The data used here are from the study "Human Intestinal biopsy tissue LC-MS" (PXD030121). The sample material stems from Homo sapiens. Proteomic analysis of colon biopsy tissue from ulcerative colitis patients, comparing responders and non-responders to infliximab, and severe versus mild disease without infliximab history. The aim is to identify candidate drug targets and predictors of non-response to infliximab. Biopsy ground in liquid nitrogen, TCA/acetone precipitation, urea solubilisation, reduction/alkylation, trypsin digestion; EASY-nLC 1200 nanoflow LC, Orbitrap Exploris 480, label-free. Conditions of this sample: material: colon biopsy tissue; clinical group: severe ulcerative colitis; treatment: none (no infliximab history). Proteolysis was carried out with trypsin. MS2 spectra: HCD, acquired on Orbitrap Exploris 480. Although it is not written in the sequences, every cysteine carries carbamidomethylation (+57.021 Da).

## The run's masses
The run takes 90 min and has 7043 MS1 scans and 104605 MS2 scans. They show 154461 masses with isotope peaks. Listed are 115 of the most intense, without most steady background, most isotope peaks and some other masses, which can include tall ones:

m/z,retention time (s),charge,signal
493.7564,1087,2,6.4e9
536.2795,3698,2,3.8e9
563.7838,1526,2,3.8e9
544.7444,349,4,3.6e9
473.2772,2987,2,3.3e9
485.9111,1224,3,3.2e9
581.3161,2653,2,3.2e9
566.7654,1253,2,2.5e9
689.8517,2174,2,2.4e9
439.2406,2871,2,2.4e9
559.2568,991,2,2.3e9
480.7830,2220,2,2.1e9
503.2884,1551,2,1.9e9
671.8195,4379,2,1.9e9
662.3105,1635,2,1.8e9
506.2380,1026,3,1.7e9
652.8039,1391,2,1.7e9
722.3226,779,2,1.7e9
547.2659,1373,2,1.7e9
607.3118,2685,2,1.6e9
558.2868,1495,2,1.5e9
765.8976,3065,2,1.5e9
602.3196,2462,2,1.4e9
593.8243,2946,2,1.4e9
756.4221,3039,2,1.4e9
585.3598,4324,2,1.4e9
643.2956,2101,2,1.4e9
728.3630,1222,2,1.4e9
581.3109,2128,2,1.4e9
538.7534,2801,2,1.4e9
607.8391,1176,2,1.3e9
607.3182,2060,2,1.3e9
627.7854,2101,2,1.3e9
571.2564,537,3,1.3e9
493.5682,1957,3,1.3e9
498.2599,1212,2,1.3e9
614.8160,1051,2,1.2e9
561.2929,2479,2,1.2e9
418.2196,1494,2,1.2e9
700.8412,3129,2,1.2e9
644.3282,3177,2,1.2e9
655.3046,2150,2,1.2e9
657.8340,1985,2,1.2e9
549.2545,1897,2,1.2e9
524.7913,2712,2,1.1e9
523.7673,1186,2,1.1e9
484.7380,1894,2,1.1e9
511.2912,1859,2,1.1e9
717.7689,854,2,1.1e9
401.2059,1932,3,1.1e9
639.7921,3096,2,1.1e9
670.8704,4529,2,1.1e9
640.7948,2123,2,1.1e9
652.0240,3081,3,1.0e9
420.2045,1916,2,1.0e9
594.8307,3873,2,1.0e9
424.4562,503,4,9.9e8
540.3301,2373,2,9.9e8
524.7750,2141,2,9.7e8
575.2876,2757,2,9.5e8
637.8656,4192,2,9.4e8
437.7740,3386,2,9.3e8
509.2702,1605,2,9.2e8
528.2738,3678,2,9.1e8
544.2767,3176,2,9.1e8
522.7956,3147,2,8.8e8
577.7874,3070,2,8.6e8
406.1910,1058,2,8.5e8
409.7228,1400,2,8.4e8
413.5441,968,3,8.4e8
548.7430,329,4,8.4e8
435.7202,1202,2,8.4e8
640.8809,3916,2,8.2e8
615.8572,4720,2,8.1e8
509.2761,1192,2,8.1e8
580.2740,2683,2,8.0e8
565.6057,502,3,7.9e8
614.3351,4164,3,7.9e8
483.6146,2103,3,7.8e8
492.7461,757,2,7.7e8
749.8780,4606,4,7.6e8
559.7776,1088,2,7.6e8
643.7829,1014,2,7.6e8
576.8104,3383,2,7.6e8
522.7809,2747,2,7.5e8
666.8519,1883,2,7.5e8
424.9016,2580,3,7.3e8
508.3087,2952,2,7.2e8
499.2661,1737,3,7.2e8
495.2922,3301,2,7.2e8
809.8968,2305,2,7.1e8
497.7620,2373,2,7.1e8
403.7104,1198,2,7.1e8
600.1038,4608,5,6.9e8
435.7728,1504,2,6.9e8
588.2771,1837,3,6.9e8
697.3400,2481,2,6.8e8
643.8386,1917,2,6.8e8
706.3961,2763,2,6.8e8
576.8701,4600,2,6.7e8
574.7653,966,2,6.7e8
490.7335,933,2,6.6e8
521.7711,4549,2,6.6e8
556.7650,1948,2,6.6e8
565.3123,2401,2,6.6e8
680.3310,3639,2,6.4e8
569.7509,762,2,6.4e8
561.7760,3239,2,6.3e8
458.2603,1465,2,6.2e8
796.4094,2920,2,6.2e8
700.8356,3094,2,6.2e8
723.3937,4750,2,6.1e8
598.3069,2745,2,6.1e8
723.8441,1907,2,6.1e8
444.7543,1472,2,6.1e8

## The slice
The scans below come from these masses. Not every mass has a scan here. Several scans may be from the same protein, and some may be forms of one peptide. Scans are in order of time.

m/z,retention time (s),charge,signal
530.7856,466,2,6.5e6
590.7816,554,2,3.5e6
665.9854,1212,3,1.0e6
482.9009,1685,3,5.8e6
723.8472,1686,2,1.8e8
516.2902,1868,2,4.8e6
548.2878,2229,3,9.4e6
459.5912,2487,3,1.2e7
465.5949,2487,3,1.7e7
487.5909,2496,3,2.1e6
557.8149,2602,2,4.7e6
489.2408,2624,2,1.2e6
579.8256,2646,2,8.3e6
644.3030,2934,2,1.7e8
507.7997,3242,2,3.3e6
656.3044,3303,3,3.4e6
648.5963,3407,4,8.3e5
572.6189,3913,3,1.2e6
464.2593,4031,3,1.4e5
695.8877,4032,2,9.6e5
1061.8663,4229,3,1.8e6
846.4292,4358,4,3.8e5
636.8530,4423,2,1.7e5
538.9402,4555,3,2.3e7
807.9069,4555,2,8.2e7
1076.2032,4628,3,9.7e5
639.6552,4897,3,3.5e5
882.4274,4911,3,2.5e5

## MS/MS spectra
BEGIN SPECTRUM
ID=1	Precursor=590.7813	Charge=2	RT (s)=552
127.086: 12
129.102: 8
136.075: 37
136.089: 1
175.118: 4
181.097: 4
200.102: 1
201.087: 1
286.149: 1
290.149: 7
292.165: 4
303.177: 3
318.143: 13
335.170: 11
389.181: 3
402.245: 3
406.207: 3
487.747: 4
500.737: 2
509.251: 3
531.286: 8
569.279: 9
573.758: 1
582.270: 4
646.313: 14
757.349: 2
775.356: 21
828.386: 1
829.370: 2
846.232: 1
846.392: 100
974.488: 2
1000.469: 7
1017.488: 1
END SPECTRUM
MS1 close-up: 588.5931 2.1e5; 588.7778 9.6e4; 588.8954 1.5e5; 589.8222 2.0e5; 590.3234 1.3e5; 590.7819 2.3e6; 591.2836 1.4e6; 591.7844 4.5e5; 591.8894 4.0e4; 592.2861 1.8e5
Matched peaks: y1 175.118, y2 303.177, y3 402.245, y4 531.286, y5 646.313, y6 775.356, y7 846.392, y8 1017.488, y8++ 509.251, b2 335.170, b3 406.207, y2-NH3 286.149, y6-H2O 757.349, y7-H2O 828.386, y7-NH3 829.370, y8-NH3 1000.469, y8-NH3++ 500.737, b2-NH3 318.143, b3-NH3 389.181, prec-NH3++ 582.270, internal AE 201.087, Y immonium 136.075
Peptide matches: {"YK(carb)AEDEVQR": 0.85}
Source protein: Heat shock 70 kDa protein 1A (HSPA1A, P0DMV8) (or a close relative)

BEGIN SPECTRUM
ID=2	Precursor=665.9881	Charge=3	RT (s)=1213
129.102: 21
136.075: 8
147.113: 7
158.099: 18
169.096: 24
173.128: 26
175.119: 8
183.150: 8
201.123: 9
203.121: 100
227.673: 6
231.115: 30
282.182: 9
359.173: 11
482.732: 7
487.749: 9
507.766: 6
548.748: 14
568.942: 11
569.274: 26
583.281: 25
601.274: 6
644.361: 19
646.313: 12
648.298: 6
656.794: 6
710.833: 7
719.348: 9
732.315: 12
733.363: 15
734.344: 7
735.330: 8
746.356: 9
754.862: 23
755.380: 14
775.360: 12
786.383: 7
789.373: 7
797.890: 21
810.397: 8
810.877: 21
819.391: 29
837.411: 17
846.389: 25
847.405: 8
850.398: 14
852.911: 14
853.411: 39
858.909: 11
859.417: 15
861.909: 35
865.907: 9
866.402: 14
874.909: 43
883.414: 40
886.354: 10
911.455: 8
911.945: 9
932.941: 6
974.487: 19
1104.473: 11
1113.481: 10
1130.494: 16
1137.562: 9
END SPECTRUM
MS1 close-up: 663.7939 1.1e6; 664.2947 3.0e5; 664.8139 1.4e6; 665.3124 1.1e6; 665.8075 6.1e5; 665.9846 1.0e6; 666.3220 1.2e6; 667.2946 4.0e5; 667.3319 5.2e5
Against scan 1, the neutral mass is about 815.39 Da heavier. The peaks in common include scan 1's y1, y5, y6 and y7.
Matched peaks: y1 175.119, y5 646.313, y6 775.360, y7 846.389, y8 974.487, y8++ 487.749, y9 1137.562, y9++ 569.274, y11++ 719.348, y12++ 754.862, y13++ 819.391, y14++ 883.414, y15++ 932.941, b2 231.115, b3 359.173, b14++ 847.405, y11-NH3++ 710.833, y12-NH3++ 746.356, y13-H2O++ 810.397, y13-NH3++ 810.877, y14-NH3++ 874.909, a2 203.121, Y immonium 136.075
Peptide matches: {"MVQEAEK(carb)YKAEDEVQR": 0.85}
Source protein: Heat shock 70 kDa protein 1A (HSPA1A, P0DMV8)

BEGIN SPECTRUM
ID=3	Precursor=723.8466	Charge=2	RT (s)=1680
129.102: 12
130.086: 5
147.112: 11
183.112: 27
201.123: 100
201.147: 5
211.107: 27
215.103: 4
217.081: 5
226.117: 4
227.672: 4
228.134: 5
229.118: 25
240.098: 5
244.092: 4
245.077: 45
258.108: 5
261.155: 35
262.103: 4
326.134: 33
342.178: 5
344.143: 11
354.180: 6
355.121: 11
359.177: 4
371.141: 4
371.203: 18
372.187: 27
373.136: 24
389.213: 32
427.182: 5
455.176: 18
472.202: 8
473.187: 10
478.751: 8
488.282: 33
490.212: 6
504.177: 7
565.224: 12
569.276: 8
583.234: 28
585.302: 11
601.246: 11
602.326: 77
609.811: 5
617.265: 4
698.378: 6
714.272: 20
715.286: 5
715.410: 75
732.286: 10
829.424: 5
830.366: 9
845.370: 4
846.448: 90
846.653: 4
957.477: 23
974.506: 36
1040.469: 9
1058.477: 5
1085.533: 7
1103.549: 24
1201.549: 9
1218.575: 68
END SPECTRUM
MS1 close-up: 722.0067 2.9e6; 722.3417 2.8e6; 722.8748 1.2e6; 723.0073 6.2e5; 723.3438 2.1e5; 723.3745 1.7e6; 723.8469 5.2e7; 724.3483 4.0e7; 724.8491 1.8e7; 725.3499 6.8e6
Matched peaks: y1 147.112, y2 261.155, y3 389.213, y4 488.282, y5 602.326, y6 715.410, y7 846.448, y8 974.506, y9 1103.549, y10 1218.575, b2 229.118, b3 344.143, b4 473.187, b5 601.246, b6 732.286, b7 845.370, b9 1058.477, y1-H2O 129.102, y1-NH3 130.086, y3-H2O 371.203, y3-NH3 372.187, y5-NH3 585.302, y6-NH3 698.378, y7-NH3 829.424, y8-NH3 957.477, y9-H2O 1085.533, y10-NH3 1201.549, b2-H2O 211.107, b3-H2O 326.134, b4-H2O 455.176, b5-H2O 583.234, b6-H2O 714.272, b9-H2O 1040.469, a2 201.123, internal VD 215.103, internal DE-CO 217.081, internal LN 228.134, internal EQ-H2O 240.098, internal DE 245.077, internal EQ 258.108, internal NVQ 342.178, internal DEQ-H2O 355.121, internal DEQ 373.136, internal VDEQ 472.202, internal DEQM 504.177
Peptide matches: {"EVDEQMLNVQNK": 0.99}
Source protein: Tubulin beta chain (TUBB, P07437) (or a close relative)

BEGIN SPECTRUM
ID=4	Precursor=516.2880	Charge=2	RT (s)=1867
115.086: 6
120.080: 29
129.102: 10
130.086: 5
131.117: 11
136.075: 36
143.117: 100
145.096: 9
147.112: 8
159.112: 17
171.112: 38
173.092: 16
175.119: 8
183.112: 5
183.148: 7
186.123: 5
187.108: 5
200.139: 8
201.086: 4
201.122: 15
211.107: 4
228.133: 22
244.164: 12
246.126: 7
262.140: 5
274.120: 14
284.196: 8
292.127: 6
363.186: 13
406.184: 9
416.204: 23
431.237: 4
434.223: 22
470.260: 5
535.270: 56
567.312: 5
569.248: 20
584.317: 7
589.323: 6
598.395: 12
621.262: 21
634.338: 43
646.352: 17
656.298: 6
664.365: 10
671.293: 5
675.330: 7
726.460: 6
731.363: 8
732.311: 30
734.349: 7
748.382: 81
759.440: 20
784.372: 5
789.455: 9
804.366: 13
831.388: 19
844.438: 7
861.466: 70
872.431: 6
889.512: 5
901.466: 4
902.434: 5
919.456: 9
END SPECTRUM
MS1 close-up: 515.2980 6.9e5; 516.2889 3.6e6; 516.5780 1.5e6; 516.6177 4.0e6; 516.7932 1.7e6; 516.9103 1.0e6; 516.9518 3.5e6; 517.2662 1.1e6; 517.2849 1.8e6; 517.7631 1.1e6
Matched peaks: y1 147.112, y2 262.140, y3 363.186, y4 434.223, y5 535.270, y6 634.338, y7 748.382, y8 861.466, y8++ 431.237, b2 171.112, b3 284.196, y1-H2O 129.102, y1-NH3 130.086, y8-NH3 844.438, a2 143.117, internal TA-CO 145.096, internal TA 173.092, internal VT-H2O 183.112, internal LN-CO 200.139, internal VT 201.122, internal LN 228.133
Peptide matches: {"GILNVTATDK": 0.99}
Source protein: Heat shock 70 kDa protein 1A (HSPA1A, P0DMV8) (or a close relative)

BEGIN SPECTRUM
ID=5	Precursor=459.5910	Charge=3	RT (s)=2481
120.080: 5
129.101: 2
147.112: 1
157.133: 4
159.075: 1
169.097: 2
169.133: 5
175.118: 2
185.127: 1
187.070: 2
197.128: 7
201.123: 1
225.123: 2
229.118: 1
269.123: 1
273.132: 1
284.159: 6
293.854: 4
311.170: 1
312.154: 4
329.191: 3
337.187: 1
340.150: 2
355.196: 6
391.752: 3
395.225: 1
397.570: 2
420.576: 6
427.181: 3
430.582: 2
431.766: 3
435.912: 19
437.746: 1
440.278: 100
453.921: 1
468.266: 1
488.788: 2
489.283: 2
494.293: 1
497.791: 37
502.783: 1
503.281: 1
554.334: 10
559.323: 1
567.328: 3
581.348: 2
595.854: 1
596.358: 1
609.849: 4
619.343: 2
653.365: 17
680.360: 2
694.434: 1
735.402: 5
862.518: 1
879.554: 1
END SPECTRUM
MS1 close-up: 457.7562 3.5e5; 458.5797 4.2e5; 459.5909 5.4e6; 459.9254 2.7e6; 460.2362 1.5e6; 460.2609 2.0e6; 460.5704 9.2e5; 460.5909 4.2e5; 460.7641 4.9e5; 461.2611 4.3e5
Matched peaks: y1 175.118, y3 329.191, y7++ 391.752, y8 879.554, y8++ 440.278, y9++ 497.791, y10++ 554.334, y11++ 595.854, y11+++ 397.570, y12++ 653.365, y12+++ 435.912, b2 187.070, y4-NH3 468.266, y5-NH3 581.348, y6-NH3 694.434, y8-NH3 862.518, y8-NH3++ 431.766, y9-H2O++ 488.788, y9-NH3++ 489.283, a2 159.075, prec-NH3+++ 453.921, internal AL-CO 157.133, internal PA 169.097, internal T(-h2o)L-CO 169.133, internal AL 185.127, internal T(-h2o)L 197.128, internal LD-CO 201.123, internal LD 229.118, internal DT(-h2o)L 312.154, internal DT(-h2o)LD 427.181, y11++ M+1 596.358
Peptide matches: {"ADT(-h2o)LDPALLRPGR": 0.90}
Source protein: 26S proteasome regulatory subunit 6B (PSMC4, P43686)

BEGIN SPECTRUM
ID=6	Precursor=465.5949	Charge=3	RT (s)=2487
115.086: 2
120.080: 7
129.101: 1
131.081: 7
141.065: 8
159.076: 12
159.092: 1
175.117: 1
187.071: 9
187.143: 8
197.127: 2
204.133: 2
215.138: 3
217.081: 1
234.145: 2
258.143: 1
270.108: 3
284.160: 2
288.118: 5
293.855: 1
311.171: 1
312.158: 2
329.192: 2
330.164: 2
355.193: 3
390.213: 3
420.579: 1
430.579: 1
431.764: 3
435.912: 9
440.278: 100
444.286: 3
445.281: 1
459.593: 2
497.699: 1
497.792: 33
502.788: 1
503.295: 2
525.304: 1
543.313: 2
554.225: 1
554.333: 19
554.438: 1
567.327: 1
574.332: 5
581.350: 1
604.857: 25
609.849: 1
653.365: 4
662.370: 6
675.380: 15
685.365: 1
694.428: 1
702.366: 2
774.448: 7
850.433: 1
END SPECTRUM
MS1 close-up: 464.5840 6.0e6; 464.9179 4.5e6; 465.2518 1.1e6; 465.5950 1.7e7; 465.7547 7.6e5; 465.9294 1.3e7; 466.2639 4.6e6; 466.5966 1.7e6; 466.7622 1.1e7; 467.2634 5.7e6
Against scan 5, this peptide measures about 18.01 Da heavier. Recurring here: scan 5's b2, y1, y3, y8++, y9++ and y10++. Shifted by that mass, divided by the ion's charge: that scan's y11++ to 604.857, y12++ to 662.370.
Matched peaks: y1 175.117, y3 329.192, y8++ 440.278, y9++ 497.792, y10++ 554.333, y11++ 604.857, y12++ 662.370, b2 187.071, b3 288.118, y5-NH3 581.350, y6-NH3 694.428, y8-NH3++ 431.764, y12-H2O++ 653.365, b3-H2O 270.108, a2 159.076, prec-H2O+++ 459.593, internal TL-CO 187.143, internal TL-H2O 197.127, internal TL 215.138, internal DT 217.081, internal DTL 330.164
Peptide matches: {"ADTLDPALLRPGR": 0.99}
Source protein: 26S proteasome regulatory subunit 6B (PSMC4, P43686)

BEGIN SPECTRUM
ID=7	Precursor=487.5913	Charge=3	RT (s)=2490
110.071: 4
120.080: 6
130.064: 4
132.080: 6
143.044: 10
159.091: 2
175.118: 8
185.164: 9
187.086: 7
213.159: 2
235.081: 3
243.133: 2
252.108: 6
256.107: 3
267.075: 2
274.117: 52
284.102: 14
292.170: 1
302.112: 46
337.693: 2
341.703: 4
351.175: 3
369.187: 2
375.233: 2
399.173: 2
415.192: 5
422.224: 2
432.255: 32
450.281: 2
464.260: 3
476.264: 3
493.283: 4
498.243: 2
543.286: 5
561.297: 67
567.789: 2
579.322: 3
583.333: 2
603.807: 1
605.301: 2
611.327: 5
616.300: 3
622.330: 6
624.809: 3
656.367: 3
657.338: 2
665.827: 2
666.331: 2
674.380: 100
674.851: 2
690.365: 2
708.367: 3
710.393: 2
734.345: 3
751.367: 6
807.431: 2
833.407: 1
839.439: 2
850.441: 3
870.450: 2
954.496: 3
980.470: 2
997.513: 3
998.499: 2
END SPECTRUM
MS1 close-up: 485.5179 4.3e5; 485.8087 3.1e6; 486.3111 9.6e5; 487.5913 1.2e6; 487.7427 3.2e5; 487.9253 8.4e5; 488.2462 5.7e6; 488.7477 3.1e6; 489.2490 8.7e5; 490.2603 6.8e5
Matched peaks: y1 175.118, y3 493.283, y4 622.330, y5 751.367, y6 850.441, y7 997.513, y8++ 567.789, y9++ 624.809, b2 213.159, b4 464.260, b5 611.327, b6 710.393, b7 839.439, y3-NH3 476.264, y4-NH3 605.301, y5-NH3 734.345, y6-NH3 833.407, y7-NH3 980.470, y9-NH3++ 616.300, y10-NH3++ 665.827, a2 185.164, a5 583.333, H immonium 110.071, F immonium 120.080, y10-NH3++ M+1 666.331
Peptide matches: {"LVNHFVEEFK(carb)R": 0.90}
Source protein: Heat shock 70 kDa protein 1A (HSPA1A, P0DMV8)

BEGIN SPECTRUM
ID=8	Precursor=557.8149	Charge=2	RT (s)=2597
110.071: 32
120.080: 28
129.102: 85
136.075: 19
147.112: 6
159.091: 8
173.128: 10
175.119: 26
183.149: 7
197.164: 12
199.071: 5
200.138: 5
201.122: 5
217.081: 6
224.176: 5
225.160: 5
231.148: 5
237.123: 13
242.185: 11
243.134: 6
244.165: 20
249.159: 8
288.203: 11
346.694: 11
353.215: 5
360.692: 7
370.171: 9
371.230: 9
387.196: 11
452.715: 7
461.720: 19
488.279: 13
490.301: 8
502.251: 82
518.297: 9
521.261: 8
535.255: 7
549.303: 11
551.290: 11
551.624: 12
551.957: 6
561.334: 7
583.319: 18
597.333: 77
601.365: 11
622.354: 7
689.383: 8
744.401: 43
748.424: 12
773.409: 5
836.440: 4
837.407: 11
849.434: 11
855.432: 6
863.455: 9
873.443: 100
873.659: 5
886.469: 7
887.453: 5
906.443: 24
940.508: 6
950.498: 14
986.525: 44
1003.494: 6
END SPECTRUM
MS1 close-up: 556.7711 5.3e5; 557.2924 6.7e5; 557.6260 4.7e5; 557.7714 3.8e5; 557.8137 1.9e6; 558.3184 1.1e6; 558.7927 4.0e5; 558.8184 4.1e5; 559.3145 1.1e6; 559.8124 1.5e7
Matched peaks: y1 175.119, y3 387.196, y5 597.333, y6 744.401, y7 873.443, y8 986.525, b2 242.185, b3 371.230, b4 518.297, b8 940.508, y3-NH3 370.171, y7-H2O 855.432, b2-H2O 224.176, b2-NH3 225.160, b3-H2O 353.215, a4 490.301, prec-NH3++ 549.303, F immonium 120.080
Peptide matches: {"KIEFPLPDR": 0.99}
Source protein: 26S proteasome regulatory subunit 6B (PSMC4, P43686)

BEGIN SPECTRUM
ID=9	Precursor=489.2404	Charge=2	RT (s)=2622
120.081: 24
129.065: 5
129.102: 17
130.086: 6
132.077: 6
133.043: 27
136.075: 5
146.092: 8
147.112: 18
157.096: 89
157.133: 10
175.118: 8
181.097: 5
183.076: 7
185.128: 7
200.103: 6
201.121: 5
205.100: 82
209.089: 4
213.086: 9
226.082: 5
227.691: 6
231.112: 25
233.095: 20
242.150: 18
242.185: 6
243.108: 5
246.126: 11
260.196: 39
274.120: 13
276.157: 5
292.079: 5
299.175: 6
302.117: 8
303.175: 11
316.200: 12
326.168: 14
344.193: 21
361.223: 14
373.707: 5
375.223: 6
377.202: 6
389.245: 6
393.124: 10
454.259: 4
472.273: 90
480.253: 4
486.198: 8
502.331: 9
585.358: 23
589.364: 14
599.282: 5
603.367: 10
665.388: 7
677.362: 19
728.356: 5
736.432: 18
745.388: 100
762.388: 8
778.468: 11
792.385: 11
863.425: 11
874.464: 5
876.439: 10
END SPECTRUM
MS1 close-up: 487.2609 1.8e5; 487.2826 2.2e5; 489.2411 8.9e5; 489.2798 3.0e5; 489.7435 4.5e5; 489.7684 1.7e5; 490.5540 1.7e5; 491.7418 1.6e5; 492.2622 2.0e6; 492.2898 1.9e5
Matched peaks: y1 147.112, y2 260.196, y3 375.223, y4 472.273, y5 585.358, y6 745.388, b2 233.095, b3 393.124, y1-H2O 129.102, y1-NH3 130.086, y2-H2O 242.185, y6-NH3 728.356, a2 205.100, internal PD 213.086, internal CL-CO 246.126, internal CL 274.120, internal MC 292.079, internal LPD 326.168, internal CLPD 486.198, C(cam) immonium 133.043
Peptide matches: {"TMCLPDLK": 0.99}
Source protein: GDP-fucose protein O-fucosyltransferase 1 (POFUT1, Q9H488)

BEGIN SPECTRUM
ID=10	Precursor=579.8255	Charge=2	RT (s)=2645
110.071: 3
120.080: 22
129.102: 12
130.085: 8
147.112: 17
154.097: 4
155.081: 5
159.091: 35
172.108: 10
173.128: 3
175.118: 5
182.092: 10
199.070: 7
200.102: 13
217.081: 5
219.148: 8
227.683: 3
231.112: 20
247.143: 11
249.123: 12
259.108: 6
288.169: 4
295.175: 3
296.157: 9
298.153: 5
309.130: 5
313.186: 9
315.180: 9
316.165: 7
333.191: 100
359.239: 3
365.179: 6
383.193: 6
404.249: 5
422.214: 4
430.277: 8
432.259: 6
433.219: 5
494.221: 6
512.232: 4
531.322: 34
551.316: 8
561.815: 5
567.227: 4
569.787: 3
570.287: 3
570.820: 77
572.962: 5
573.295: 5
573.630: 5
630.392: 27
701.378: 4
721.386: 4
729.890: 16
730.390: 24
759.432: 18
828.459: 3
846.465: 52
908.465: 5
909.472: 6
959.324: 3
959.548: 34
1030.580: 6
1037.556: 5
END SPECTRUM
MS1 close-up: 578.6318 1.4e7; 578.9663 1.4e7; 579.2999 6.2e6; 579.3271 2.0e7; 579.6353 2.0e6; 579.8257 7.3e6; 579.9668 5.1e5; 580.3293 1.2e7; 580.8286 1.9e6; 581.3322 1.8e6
Matched peaks: y1 175.118, y3 359.239, y4 430.277, y5 531.322, y6 630.392, y7 759.432, y8 846.465, y9 959.548, y10 1030.580, b2 200.102, b3 313.186, y8-H2O 828.459, b2-H2O 182.092, b3-H2O 295.175, b3-NH3 296.157, b4-NH3 383.193, b5-NH3 512.232, a2 172.108, prec-H2O++ 570.820, internal SE-H2O 199.070, internal SE 217.081
Peptide matches: {"QALSEVTAALR": 0.99}
Source protein: Stromal interaction molecule 1 (STIM1, Q13586)

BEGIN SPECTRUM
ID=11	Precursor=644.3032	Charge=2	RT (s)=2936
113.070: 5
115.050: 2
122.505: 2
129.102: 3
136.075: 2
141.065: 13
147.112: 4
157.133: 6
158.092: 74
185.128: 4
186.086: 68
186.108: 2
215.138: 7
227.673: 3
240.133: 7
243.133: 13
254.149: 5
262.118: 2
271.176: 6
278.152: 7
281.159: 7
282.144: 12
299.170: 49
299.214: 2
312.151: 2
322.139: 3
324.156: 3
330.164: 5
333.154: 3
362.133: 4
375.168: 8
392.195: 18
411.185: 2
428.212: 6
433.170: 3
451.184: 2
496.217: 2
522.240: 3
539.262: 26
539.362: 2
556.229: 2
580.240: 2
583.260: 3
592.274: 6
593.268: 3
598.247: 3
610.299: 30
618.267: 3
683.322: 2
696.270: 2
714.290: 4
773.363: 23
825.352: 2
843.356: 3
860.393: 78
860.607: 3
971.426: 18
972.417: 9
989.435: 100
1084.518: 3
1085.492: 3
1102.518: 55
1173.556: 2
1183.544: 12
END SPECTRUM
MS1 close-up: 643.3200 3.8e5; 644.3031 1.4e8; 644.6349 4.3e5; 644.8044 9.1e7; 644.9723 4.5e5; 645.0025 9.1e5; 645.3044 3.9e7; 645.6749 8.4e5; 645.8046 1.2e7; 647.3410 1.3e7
Matched peaks: y1 147.112, y2 278.152, y3 392.195, y4 539.262, y5 610.299, y6 773.363, y7 860.393, y8 989.435, y9 1102.518, y10 1173.556, b2 186.086, b3 299.170, b4 428.212, y1-H2O 129.102, y3-NH3 375.168, y4-NH3 522.240, y5-NH3 593.268, y8-H2O 971.426, y8-NH3 972.417, y9-H2O 1084.518, y9-NH3 1085.492, b3-H2O 281.159, b3-NH3 282.144, b4-NH3 411.185, a2 158.092, a3 271.176, internal AL-CO 157.133, internal AL 185.128, internal LE-CO 215.138, internal LE 243.133, internal FN 262.118, internal SYA 322.139, internal LES 330.164, internal AFN 333.154, internal YAFN 496.217, Y immonium 136.075
Peptide matches: {"NALESYAFNMK": 0.99}
Source protein: Heat shock 70 kDa protein 1A (HSPA1A, P0DMV8) (or a close relative)

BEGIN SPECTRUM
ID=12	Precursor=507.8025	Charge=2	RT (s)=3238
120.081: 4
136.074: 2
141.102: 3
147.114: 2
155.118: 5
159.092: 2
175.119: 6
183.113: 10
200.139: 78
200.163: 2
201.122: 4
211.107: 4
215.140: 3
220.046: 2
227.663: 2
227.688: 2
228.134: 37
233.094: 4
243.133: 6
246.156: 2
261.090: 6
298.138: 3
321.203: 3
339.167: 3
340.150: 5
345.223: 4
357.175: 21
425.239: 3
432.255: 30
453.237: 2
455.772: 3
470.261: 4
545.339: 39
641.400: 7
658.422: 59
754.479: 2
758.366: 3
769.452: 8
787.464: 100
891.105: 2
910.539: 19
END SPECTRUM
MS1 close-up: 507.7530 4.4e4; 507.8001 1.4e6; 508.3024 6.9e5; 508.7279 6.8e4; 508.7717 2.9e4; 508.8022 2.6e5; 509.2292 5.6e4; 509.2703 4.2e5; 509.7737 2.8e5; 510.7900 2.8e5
Matched peaks: y1 175.119, y2 246.156, y3 345.223, y4 432.255, y5 545.339, y6 658.422, y7 787.464, b2 228.134, b3 357.175, b4 470.261, y6-NH3 641.400, y6-NH3++ 321.203, b2-NH3 211.107, b3-H2O 339.167, b3-NH3 340.150, b4-NH3 453.237, a2 200.139, internal LS-H2O 183.113, internal LS 201.122, internal LE-CO 215.140, internal LE 243.133
Peptide matches: {"NLELLSVAR": 0.99}
Source protein: Large ribosomal subunit protein uL18m (MRPL18, Q9H0U6)

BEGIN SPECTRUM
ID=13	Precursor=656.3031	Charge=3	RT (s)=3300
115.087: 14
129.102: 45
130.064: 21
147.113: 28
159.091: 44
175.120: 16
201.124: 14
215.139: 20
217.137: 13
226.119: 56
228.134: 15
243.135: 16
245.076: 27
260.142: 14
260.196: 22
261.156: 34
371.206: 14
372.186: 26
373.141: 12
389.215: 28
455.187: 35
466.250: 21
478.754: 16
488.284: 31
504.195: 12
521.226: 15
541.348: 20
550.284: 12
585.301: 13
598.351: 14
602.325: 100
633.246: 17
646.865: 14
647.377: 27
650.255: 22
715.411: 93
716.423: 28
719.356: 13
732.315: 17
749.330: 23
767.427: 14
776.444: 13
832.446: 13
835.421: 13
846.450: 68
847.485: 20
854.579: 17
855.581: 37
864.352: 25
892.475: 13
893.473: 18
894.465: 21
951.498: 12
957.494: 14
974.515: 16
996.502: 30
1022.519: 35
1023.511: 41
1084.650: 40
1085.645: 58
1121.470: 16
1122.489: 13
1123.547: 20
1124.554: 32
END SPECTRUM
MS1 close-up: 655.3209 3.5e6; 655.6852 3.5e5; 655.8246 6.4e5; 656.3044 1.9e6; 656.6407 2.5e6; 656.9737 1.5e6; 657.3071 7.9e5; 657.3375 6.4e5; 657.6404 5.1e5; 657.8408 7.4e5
Relative to scan 3, this peptide measures about 520.21 Da heavier. Shared peaks include that scan's y1, y2, y3, y4, y5, y6, y7 and y8. Shifted by that mass: scan 3's b2 to 749.330 (b6 here), b3 to 864.352 (b7 here), b5 to 1121.470 (b9 here).
Matched peaks: y1 147.113, y2 261.156, y3 389.215, y4 488.284, y5 602.325, y6 715.411, y7 846.450, y8 974.515, b4 521.226, b5 650.255, b6 749.330, b7 864.352, b9 1121.470, y1-H2O 129.102, y3-H2O 371.206, y3-NH3 372.186, y5-NH3 585.301, y8-NH3 957.494, b4-NH3 504.195, b5-NH3 633.246, b6-NH3 732.315
Peptide matches: {"MSMK(carb)EVDEQMLNVQNK": 0.70, "(carb)-MSMKEVDEQMLNVQNK": 0.15}
Too few site-determining ions to place the modification firmly.
Source protein: Tubulin beta chain (TUBB, P07437) (or a close relative)

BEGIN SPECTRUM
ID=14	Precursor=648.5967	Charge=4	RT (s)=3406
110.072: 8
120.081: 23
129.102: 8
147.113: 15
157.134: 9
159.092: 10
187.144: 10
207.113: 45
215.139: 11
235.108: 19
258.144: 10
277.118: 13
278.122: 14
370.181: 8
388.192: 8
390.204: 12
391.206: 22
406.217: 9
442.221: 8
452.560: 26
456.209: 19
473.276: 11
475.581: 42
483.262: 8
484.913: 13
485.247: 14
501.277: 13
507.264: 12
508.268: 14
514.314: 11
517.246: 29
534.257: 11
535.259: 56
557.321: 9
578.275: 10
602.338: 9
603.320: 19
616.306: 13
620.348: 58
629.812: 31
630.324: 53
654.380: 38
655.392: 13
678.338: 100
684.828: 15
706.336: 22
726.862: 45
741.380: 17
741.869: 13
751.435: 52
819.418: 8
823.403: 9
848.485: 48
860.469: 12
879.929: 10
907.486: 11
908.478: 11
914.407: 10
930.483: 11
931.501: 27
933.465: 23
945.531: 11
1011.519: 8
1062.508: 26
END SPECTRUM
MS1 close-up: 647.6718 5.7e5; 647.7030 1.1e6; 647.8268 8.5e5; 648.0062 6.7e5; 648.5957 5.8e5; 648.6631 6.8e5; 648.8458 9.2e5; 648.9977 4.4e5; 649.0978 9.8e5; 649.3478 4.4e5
Matched peaks: y1 147.113, y5 557.321, y6 654.380, y7 751.435, y8 848.485, y9 945.531, y9++ 473.276, b9++ 456.209, b12++ 629.812, b13++ 678.338, b13+++ 452.560, b14++ 726.862, b14+++ 484.913, y1-H2O 129.102, b6-H2O++ 258.144, H immonium 110.072, F immonium 120.081, b14+++ M+1 485.247
Peptide matches: {"GALHPGCFAPLHPPPPPPPPPAELK": 0.90}
Source protein: CCAAT/enhancer-binding protein beta (CEBPB, P17676)
Apparently also in the isolation window: SFENIQNWMK (2+), giving b2 235.108, y4 578.275, y5 706.336, y6 819.418, y7 933.465, y8 1062.508

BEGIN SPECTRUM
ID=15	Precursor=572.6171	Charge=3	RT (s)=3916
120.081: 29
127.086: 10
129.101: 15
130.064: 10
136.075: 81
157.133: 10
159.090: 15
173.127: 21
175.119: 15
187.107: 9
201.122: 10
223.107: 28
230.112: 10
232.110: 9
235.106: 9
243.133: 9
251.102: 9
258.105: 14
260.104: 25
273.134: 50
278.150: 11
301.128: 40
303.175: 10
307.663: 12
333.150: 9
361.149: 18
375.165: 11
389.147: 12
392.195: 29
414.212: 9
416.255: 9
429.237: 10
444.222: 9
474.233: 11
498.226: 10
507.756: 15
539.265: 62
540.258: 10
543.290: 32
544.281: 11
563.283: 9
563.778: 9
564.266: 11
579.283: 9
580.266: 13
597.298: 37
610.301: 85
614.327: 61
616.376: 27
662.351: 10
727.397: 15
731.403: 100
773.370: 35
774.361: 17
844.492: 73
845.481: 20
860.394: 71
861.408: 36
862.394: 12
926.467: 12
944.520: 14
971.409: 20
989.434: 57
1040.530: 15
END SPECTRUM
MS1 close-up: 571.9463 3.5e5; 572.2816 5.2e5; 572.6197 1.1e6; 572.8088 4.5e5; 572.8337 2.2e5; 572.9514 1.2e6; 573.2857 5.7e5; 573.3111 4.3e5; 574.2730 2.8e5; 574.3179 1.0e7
Relative to scan 11, this peptide measures about 428.24 Da heavier. Shared peaks include that scan's y2, y3, y4, y5, y6, y7 and y8. Shifted by that mass: scan 11's b2 to 614.327 (b6 here), b3 to 727.397 (b7 here).
Matched peaks: y2 278.150, y3 392.195, y4 539.265, y5 610.301, y6 773.370, y7 860.394, y8 989.434, b2 187.107, b4 429.237, b5 543.290, b6 614.327, b6++ 307.663, b7 727.397, y1-H2O 129.101, y3-NH3 375.165, b6-NH3 597.298, b9-NH3 926.467, internal SY-CO 223.107, internal YA 235.106, internal LE 243.133, internal SY 251.102, internal SAK(carb)N 444.222, F immonium 120.081, Y immonium 136.075
Peptide matches: {"VSAK(carb)NALESYAFNMK": 0.80, "(carb)-VSAKNALESYAFNMK": 0.10}
Too few site-determining ions to place the modification firmly.
Source protein: Heat shock 70 kDa protein 1A (HSPA1A, P0DMV8)

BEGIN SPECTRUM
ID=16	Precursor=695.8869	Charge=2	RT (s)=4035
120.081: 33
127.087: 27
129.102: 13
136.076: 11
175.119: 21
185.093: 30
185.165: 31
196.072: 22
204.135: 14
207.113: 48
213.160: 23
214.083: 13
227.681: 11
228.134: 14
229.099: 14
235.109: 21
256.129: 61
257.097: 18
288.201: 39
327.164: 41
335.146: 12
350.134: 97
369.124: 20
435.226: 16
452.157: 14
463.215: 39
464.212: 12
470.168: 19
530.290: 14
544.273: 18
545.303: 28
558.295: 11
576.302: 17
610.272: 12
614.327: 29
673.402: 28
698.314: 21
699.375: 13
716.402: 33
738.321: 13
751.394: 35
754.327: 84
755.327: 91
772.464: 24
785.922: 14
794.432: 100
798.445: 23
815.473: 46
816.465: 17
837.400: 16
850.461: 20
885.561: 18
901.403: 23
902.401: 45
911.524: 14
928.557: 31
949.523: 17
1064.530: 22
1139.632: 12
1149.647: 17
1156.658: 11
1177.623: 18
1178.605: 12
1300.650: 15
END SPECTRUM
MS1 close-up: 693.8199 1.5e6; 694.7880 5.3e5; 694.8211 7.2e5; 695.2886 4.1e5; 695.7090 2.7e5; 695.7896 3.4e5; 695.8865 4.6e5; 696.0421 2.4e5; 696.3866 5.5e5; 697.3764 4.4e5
Matched peaks: y2 204.135, y5 545.303, y6 716.402, y7 815.473, y8 928.557, y10 1156.658, b2 235.109, b3 350.134, b4 463.215, b5 576.302, y1-H2O 129.102, y6-NH3 699.375, y7-NH3 798.445, y8-NH3 911.524, y10-NH3 1139.632, b5-H2O 558.295, b11-NH3++ 614.327, a2 207.113, a4 435.226, F immonium 120.081
Peptide matches: {"SFDLLVK(carb)NLNGK": 0.90}
Source protein: Calcyclin-binding protein (CACYBP, Q9HB71)

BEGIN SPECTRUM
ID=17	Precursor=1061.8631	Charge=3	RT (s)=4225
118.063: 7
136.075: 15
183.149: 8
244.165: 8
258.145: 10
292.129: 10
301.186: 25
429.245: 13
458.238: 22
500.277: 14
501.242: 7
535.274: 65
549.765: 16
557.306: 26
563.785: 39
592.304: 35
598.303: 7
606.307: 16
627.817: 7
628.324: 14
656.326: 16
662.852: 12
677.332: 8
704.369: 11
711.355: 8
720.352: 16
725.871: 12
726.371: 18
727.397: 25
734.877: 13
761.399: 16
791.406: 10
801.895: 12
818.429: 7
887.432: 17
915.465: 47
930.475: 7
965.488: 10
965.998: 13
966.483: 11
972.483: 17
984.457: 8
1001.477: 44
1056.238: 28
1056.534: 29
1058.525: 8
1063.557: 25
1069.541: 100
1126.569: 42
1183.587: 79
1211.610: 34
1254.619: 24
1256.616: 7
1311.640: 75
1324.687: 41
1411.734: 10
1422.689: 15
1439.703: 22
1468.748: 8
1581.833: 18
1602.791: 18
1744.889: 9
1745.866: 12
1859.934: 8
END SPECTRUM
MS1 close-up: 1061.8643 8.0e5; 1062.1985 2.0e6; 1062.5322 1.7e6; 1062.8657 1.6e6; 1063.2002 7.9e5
Matched peaks: y2 244.165, y3 301.186, y4 429.245, y6 557.306, y7 704.369, y8 761.399, y9 818.429, y10 915.465, y10++ 458.238, y11 972.483, y12 1069.541, y12++ 535.274, y13 1126.569, y13++ 563.785, y14 1183.587, y14++ 592.304, y15 1254.619, y15++ 627.817, y16 1311.640, y16++ 656.326, y17 1439.703, y17++ 720.352, y18 1602.791, y18++ 801.895, y21 1859.934, b2 258.145, b4 500.277, b5 628.324, b6 727.397, b7 887.432, b8 1001.477, b8++ 501.242, b9++ 549.765, b10 1211.610, b10++ 606.307, b11 1324.687, b11++ 662.852, b12 1411.734, b13 1468.748, b13++ 734.877, b14 1581.833, b14++ 791.406, b15 1744.889, b17++ 965.488, y17-NH3 1422.689, b8-NH3 984.457, b13-H2O++ 725.871, b13-NH3++ 726.371, internal YQ 292.129, Y immonium 136.075, b17++ M+1 965.998
Peptide matches: {"KELEQVCNPIISGLYQGAGGPGPGGFGAQGPK": 0.99}
Source protein: Heat shock 70 kDa protein 1A (HSPA1A, P0DMV8)

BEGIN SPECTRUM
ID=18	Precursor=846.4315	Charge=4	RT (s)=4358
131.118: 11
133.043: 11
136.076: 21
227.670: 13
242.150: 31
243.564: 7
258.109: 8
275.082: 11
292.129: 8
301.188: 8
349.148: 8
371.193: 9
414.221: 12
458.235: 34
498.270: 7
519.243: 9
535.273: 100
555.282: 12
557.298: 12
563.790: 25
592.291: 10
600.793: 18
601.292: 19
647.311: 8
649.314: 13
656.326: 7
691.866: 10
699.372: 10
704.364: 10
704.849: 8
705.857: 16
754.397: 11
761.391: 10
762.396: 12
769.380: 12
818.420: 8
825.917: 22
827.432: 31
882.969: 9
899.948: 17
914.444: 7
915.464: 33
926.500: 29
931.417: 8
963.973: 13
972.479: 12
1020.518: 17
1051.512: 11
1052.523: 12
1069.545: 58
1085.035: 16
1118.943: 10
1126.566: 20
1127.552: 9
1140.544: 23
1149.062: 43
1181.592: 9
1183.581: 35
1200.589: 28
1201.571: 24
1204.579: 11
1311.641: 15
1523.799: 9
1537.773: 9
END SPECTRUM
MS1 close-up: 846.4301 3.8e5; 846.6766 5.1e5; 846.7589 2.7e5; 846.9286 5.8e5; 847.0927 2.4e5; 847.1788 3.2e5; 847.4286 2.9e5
Relative to scan 17, this peptide measures about 199.13 Da heavier. Shared peaks include scan 17's y12, y12++, y13, y13++, y14, y14++, y16 and y16++. Shifted by that mass, divided by the ion's charge: scan 17's b8 to 1200.589 (b9 here), b8++ to 600.793 (b9++ here), b9++ to 649.314 (b10++ here), b10++ to 705.857 (b11++ here), b11 to 1523.799 (b12 here).
Matched peaks: y3 301.188, y6 557.298, y7 704.364, y8 761.391, y9 818.420, y10 915.464, y10++ 458.235, y11 972.479, y12 1069.545, y12++ 535.273, y13 1126.566, y13++ 563.790, y14 1183.581, y14++ 592.291, y16 1311.641, y16++ 656.326, b5 699.372, b6 827.432, b6++ 414.221, b7 926.500, b9 1200.589, b9++ 600.793, b10++ 649.314, b11++ 705.857, b12 1523.799, b12++ 762.396, y12-NH3 1052.523, y13-NH3++ 555.282, b14-NH3++ 825.917, b16-NH3++ 963.973, b21-NH3++ 1149.062, internal EQ 258.109, internal CN 275.082, internal YQ 292.129, internal YQG 349.148, internal LEQ 371.193, C(cam) immonium 133.043, Y immonium 136.076, b9++ M+1 601.292
Peptide matches: {"RK(carb)ELEQVCNPIISGLYQGAGGPGPGGFGAQGPK": 0.65, "(carb)-RKELEQVCNPIISGLYQGAGGPGPGGFGAQGPK": 0.20}
Too few site-determining ions to place the modification firmly.
Source protein: Heat shock 70 kDa protein 1A (HSPA1A, P0DMV8)

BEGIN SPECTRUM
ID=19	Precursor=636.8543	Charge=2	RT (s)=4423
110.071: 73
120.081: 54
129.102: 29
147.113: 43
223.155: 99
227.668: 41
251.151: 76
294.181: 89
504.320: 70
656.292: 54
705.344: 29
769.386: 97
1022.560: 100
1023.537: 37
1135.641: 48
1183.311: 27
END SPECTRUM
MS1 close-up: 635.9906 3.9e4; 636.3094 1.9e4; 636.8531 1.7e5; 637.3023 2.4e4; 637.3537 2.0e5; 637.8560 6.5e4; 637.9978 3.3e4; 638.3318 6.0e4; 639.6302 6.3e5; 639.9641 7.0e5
Matched peaks: y1 147.113, y2 294.181, y4 504.320, y8 1022.560, y9 1135.641, b2 251.151, b6 769.386, y1-H2O 129.102, a2 223.155, H immonium 110.071, F immonium 120.081
Peptide matches: {"HLEEFLPIFK": 0.99}
Source protein: Ankyrin repeat and SAM domain-containing protein 4B (ANKS4B, Q8N8V4)

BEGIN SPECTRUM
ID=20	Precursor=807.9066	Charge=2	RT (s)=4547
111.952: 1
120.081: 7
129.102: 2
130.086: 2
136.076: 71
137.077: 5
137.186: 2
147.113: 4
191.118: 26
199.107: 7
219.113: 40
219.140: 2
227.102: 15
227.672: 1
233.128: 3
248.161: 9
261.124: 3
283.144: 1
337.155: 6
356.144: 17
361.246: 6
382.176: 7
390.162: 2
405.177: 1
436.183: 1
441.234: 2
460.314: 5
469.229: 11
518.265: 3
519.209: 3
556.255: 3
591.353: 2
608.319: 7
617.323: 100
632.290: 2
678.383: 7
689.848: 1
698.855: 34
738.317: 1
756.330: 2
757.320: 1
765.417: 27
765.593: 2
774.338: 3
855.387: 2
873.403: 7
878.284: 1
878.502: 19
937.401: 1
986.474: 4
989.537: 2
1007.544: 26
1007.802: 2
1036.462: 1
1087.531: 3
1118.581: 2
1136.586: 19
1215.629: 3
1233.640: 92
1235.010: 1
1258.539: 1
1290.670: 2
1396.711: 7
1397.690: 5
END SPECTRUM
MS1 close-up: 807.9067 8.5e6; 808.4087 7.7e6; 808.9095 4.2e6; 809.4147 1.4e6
Matched peaks: y1 147.113, y2 248.161, y3 361.246, y4 460.314, y5 591.353, y6 678.383, y7 765.417, y8 878.502, y9 1007.544, y10 1136.586, y11 1233.640, y11++ 617.323, y12 1396.711, y12++ 698.855, b2 219.113, b3 382.176, y1-H2O 129.102, y1-NH3 130.086, y9-H2O 989.537, y10-H2O 1118.581, y11-H2O 1215.629, y11-H2O++ 608.319, y12-H2O++ 689.848, a2 191.118, internal PE-CO 199.107, internal PE 227.102, internal YP-CO 233.128, internal YP 261.124, internal PEE 356.144, internal SSMV 405.177, internal PEEI 469.229, internal YPEE 519.209, F immonium 120.081, Y immonium 136.076
Peptide matches: {"AFYPEEISSMVLTK": 0.99}
Source protein: Heat shock 70 kDa protein 1A (HSPA1A, P0DMV8) (or a close relative)

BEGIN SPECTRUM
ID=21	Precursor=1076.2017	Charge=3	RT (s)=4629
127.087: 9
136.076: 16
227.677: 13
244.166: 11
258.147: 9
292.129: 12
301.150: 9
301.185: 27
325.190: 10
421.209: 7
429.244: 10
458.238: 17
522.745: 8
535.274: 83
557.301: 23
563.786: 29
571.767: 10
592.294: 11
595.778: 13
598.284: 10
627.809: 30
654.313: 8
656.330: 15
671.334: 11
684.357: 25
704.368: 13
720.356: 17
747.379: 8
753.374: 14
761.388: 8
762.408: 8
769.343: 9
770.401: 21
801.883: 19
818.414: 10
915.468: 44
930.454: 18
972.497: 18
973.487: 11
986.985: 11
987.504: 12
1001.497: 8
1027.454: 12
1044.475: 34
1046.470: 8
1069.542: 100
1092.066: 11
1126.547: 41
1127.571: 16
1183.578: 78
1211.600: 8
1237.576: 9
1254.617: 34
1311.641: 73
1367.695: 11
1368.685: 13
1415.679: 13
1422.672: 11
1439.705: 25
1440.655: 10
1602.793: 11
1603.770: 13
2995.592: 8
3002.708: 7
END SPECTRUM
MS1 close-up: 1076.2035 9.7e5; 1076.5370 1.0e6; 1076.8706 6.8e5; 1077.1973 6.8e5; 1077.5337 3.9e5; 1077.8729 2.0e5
Relative to scan 17, this peptide measures about 43.02 Da heavier. Shared peaks include scan 17's y14, y14++, y16, y16++, y17, y17++, y18 and y18++. Moved by the same mass, divided by the ion's charge: scan 17's b5 to 671.334, b6 to 770.401, b8 to 1044.475, b8++ to 522.745, b10 to 1254.617.
Matched peaks: y2 244.166, y3 301.185, y4 429.244, y6 557.301, y7 704.368, y8 761.388, y9 818.414, y10 915.468, y10++ 458.238, y11 972.497, y12 1069.542, y12++ 535.274, y13 1126.547, y13++ 563.786, y14 1183.578, y14++ 592.294, y16 1311.641, y16++ 656.330, y17 1439.705, y17++ 720.356, y18 1602.793, y18++ 801.883, y21++ 930.454, y24++ 1092.066, b2 301.150, b5 671.334, b6 770.401, b8 1044.475, b8++ 522.745, b10 1254.617, b10++ 627.809, b11 1367.695, b11++ 684.357, b17++ 986.985, y17-NH3 1422.672, b5-NH3 654.313, b6-NH3 753.374, b8-NH3 1027.454, b10-NH3 1237.576, b13-H2O++ 747.379, internal ISG 258.147, internal YQ 292.129, internal SGLY 421.209, Y immonium 136.076
Peptide matches: {"K(carb)ELEQVCNPIISGLYQGAGGPGPGGFGAQGPK": 0.90}
Source protein: Heat shock 70 kDa protein 1A (HSPA1A, P0DMV8)

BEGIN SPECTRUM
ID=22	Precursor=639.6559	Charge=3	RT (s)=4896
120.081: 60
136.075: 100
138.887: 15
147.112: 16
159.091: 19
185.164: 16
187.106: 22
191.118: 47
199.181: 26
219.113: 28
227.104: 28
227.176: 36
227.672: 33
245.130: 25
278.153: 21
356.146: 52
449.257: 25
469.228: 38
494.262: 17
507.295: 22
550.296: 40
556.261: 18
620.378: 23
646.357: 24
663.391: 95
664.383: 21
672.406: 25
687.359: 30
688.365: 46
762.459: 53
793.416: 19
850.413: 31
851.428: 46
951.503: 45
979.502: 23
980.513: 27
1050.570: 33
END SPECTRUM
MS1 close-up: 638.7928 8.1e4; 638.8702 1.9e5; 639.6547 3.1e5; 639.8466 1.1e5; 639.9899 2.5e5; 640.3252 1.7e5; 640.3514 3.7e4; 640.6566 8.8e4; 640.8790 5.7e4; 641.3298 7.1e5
Compared with scan 20, the neutral mass is about 302.15 Da heavier. The peaks in common include scan 20's b2 and y1. Moved by the same mass: scan 20's y2 to 550.296 (y4 here), y3 to 663.391 (y5 here), y4 to 762.459 (y6 here), y6 to 980.513 (y8 here).
Matched peaks: y1 147.112, y2 278.153, y3 449.257, y4 550.296, y5 663.391, y6 762.459, y8 980.513, b2 219.113, b7 850.413, y5-NH3 646.357, a2 191.118, internal PE 227.104, internal PEE 356.146, internal PEEI 469.228, internal PEEIS 556.261, F immonium 120.081, Y immonium 136.075
Peptide matches: {"AFYPEEISSMVLTK(carb)MK": 0.90}
Source protein: Heat shock 70 kDa protein 1A (HSPA1A, P0DMV8)

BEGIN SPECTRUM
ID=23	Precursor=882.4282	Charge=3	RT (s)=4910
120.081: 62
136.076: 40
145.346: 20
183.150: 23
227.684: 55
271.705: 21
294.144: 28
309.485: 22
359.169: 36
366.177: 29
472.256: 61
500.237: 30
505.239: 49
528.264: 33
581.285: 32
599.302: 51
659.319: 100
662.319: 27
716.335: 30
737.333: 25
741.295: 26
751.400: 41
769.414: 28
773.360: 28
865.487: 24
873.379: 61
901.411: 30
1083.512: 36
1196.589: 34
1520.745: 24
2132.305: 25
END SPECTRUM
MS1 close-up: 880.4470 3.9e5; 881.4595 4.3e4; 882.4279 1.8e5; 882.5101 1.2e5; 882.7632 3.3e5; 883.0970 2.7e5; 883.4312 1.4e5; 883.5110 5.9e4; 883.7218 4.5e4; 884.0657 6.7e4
Matched peaks: y3 294.144, y6 505.239, y8 659.319, y9 716.335, y10 773.360, y12 901.411, b4 500.237, b5 599.302, b7 873.379, b9 1083.512, b10 1196.589, b5-H2O 581.285, internal PGGF 359.169, internal PGPGG 366.177, F immonium 120.081, Y immonium 136.076
Peptide matches: {"ELEQVCNPIISGLYQGAGGPGPGGFGA": 0.90}
Source protein: Heat shock 70 kDa protein 1A (HSPA1A, P0DMV8)

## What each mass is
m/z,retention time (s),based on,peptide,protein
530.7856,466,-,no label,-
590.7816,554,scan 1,YK(carb)AEDEVQR,HSPA1A (or a close relative)
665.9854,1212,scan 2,MVQEAEK(carb)YKAEDEVQR,HSPA1A
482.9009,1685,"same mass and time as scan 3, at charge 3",EVDEQMLNVQNK,TUBB (or a close relative)
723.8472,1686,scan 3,EVDEQMLNVQNK,TUBB (or a close relative)
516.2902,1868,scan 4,GILNVTATDK,HSPA1A (or a close relative)
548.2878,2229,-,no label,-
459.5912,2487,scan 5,ADT(-h2o)LDPALLRPGR,PSMC4
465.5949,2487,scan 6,ADTLDPALLRPGR,PSMC4
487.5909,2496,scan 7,LVNHFVEEFK(carb)R,HSPA1A
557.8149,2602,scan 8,KIEFPLPDR,PSMC4
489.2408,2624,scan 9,TMCLPDLK,POFUT1
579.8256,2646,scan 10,QALSEVTAALR,STIM1
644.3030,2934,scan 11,NALESYAFNMK,HSPA1A (or a close relative)
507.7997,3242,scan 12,NLELLSVAR,MRPL18
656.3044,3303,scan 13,MSMK(carb)EVDEQMLNVQNK (site uncertain),TUBB (or a close relative)
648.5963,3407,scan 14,GALHPGCFAPLHPPPPPPPPPAELK,CEBPB
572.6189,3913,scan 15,VSAK(carb)NALESYAFNMK (site uncertain),HSPA1A
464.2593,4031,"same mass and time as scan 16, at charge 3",SFDLLVK(carb)NLNGK,CACYBP
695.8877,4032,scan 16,SFDLLVK(carb)NLNGK,CACYBP
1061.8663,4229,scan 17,KELEQVCNPIISGLYQGAGGPGPGGFGAQGPK,HSPA1A
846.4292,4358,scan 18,RK(carb)ELEQVCNPIISGLYQGAGGPGPGGFGAQGPK (site uncertain),HSPA1A
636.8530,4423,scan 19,HLEEFLPIFK,ANKS4B
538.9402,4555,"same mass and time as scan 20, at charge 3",AFYPEEISSMVLTK,HSPA1A (or a close relative)
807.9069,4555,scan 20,AFYPEEISSMVLTK,HSPA1A (or a close relative)
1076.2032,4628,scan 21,K(carb)ELEQVCNPIISGLYQGAGGPGPGGFGAQGPK,HSPA1A
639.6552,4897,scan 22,AFYPEEISSMVLTK(carb)MK,HSPA1A
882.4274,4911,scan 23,ELEQVCNPIISGLYQGAGGPGPGGFGA,HSPA1A

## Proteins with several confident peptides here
- Scans 1, 2, 4, 7, 11, 15, 17, 18, 20, 21, 22 and 23: 11 peptides of Heat shock 70 kDa protein 1A (HSPA1A, P0DMV8). These scans cover residues 113-128, 237-247, 484-493, 518-533, 536-550 and 596-628 of its 641 residues. 4 of the peptides could also come from a close relative.
- Scans 3 and 13: 2 peptides of Tubulin beta chain (TUBB, P07437). These scans cover residues 321-336 of its 444 residues. Each could also come from a close relative.
- Scans 5, 6 and 8: 2 peptides of 26S proteasome regulatory subunit 6B (PSMC4, P43686). These scans cover residues 314-326 and 330-338 of its 418 residues.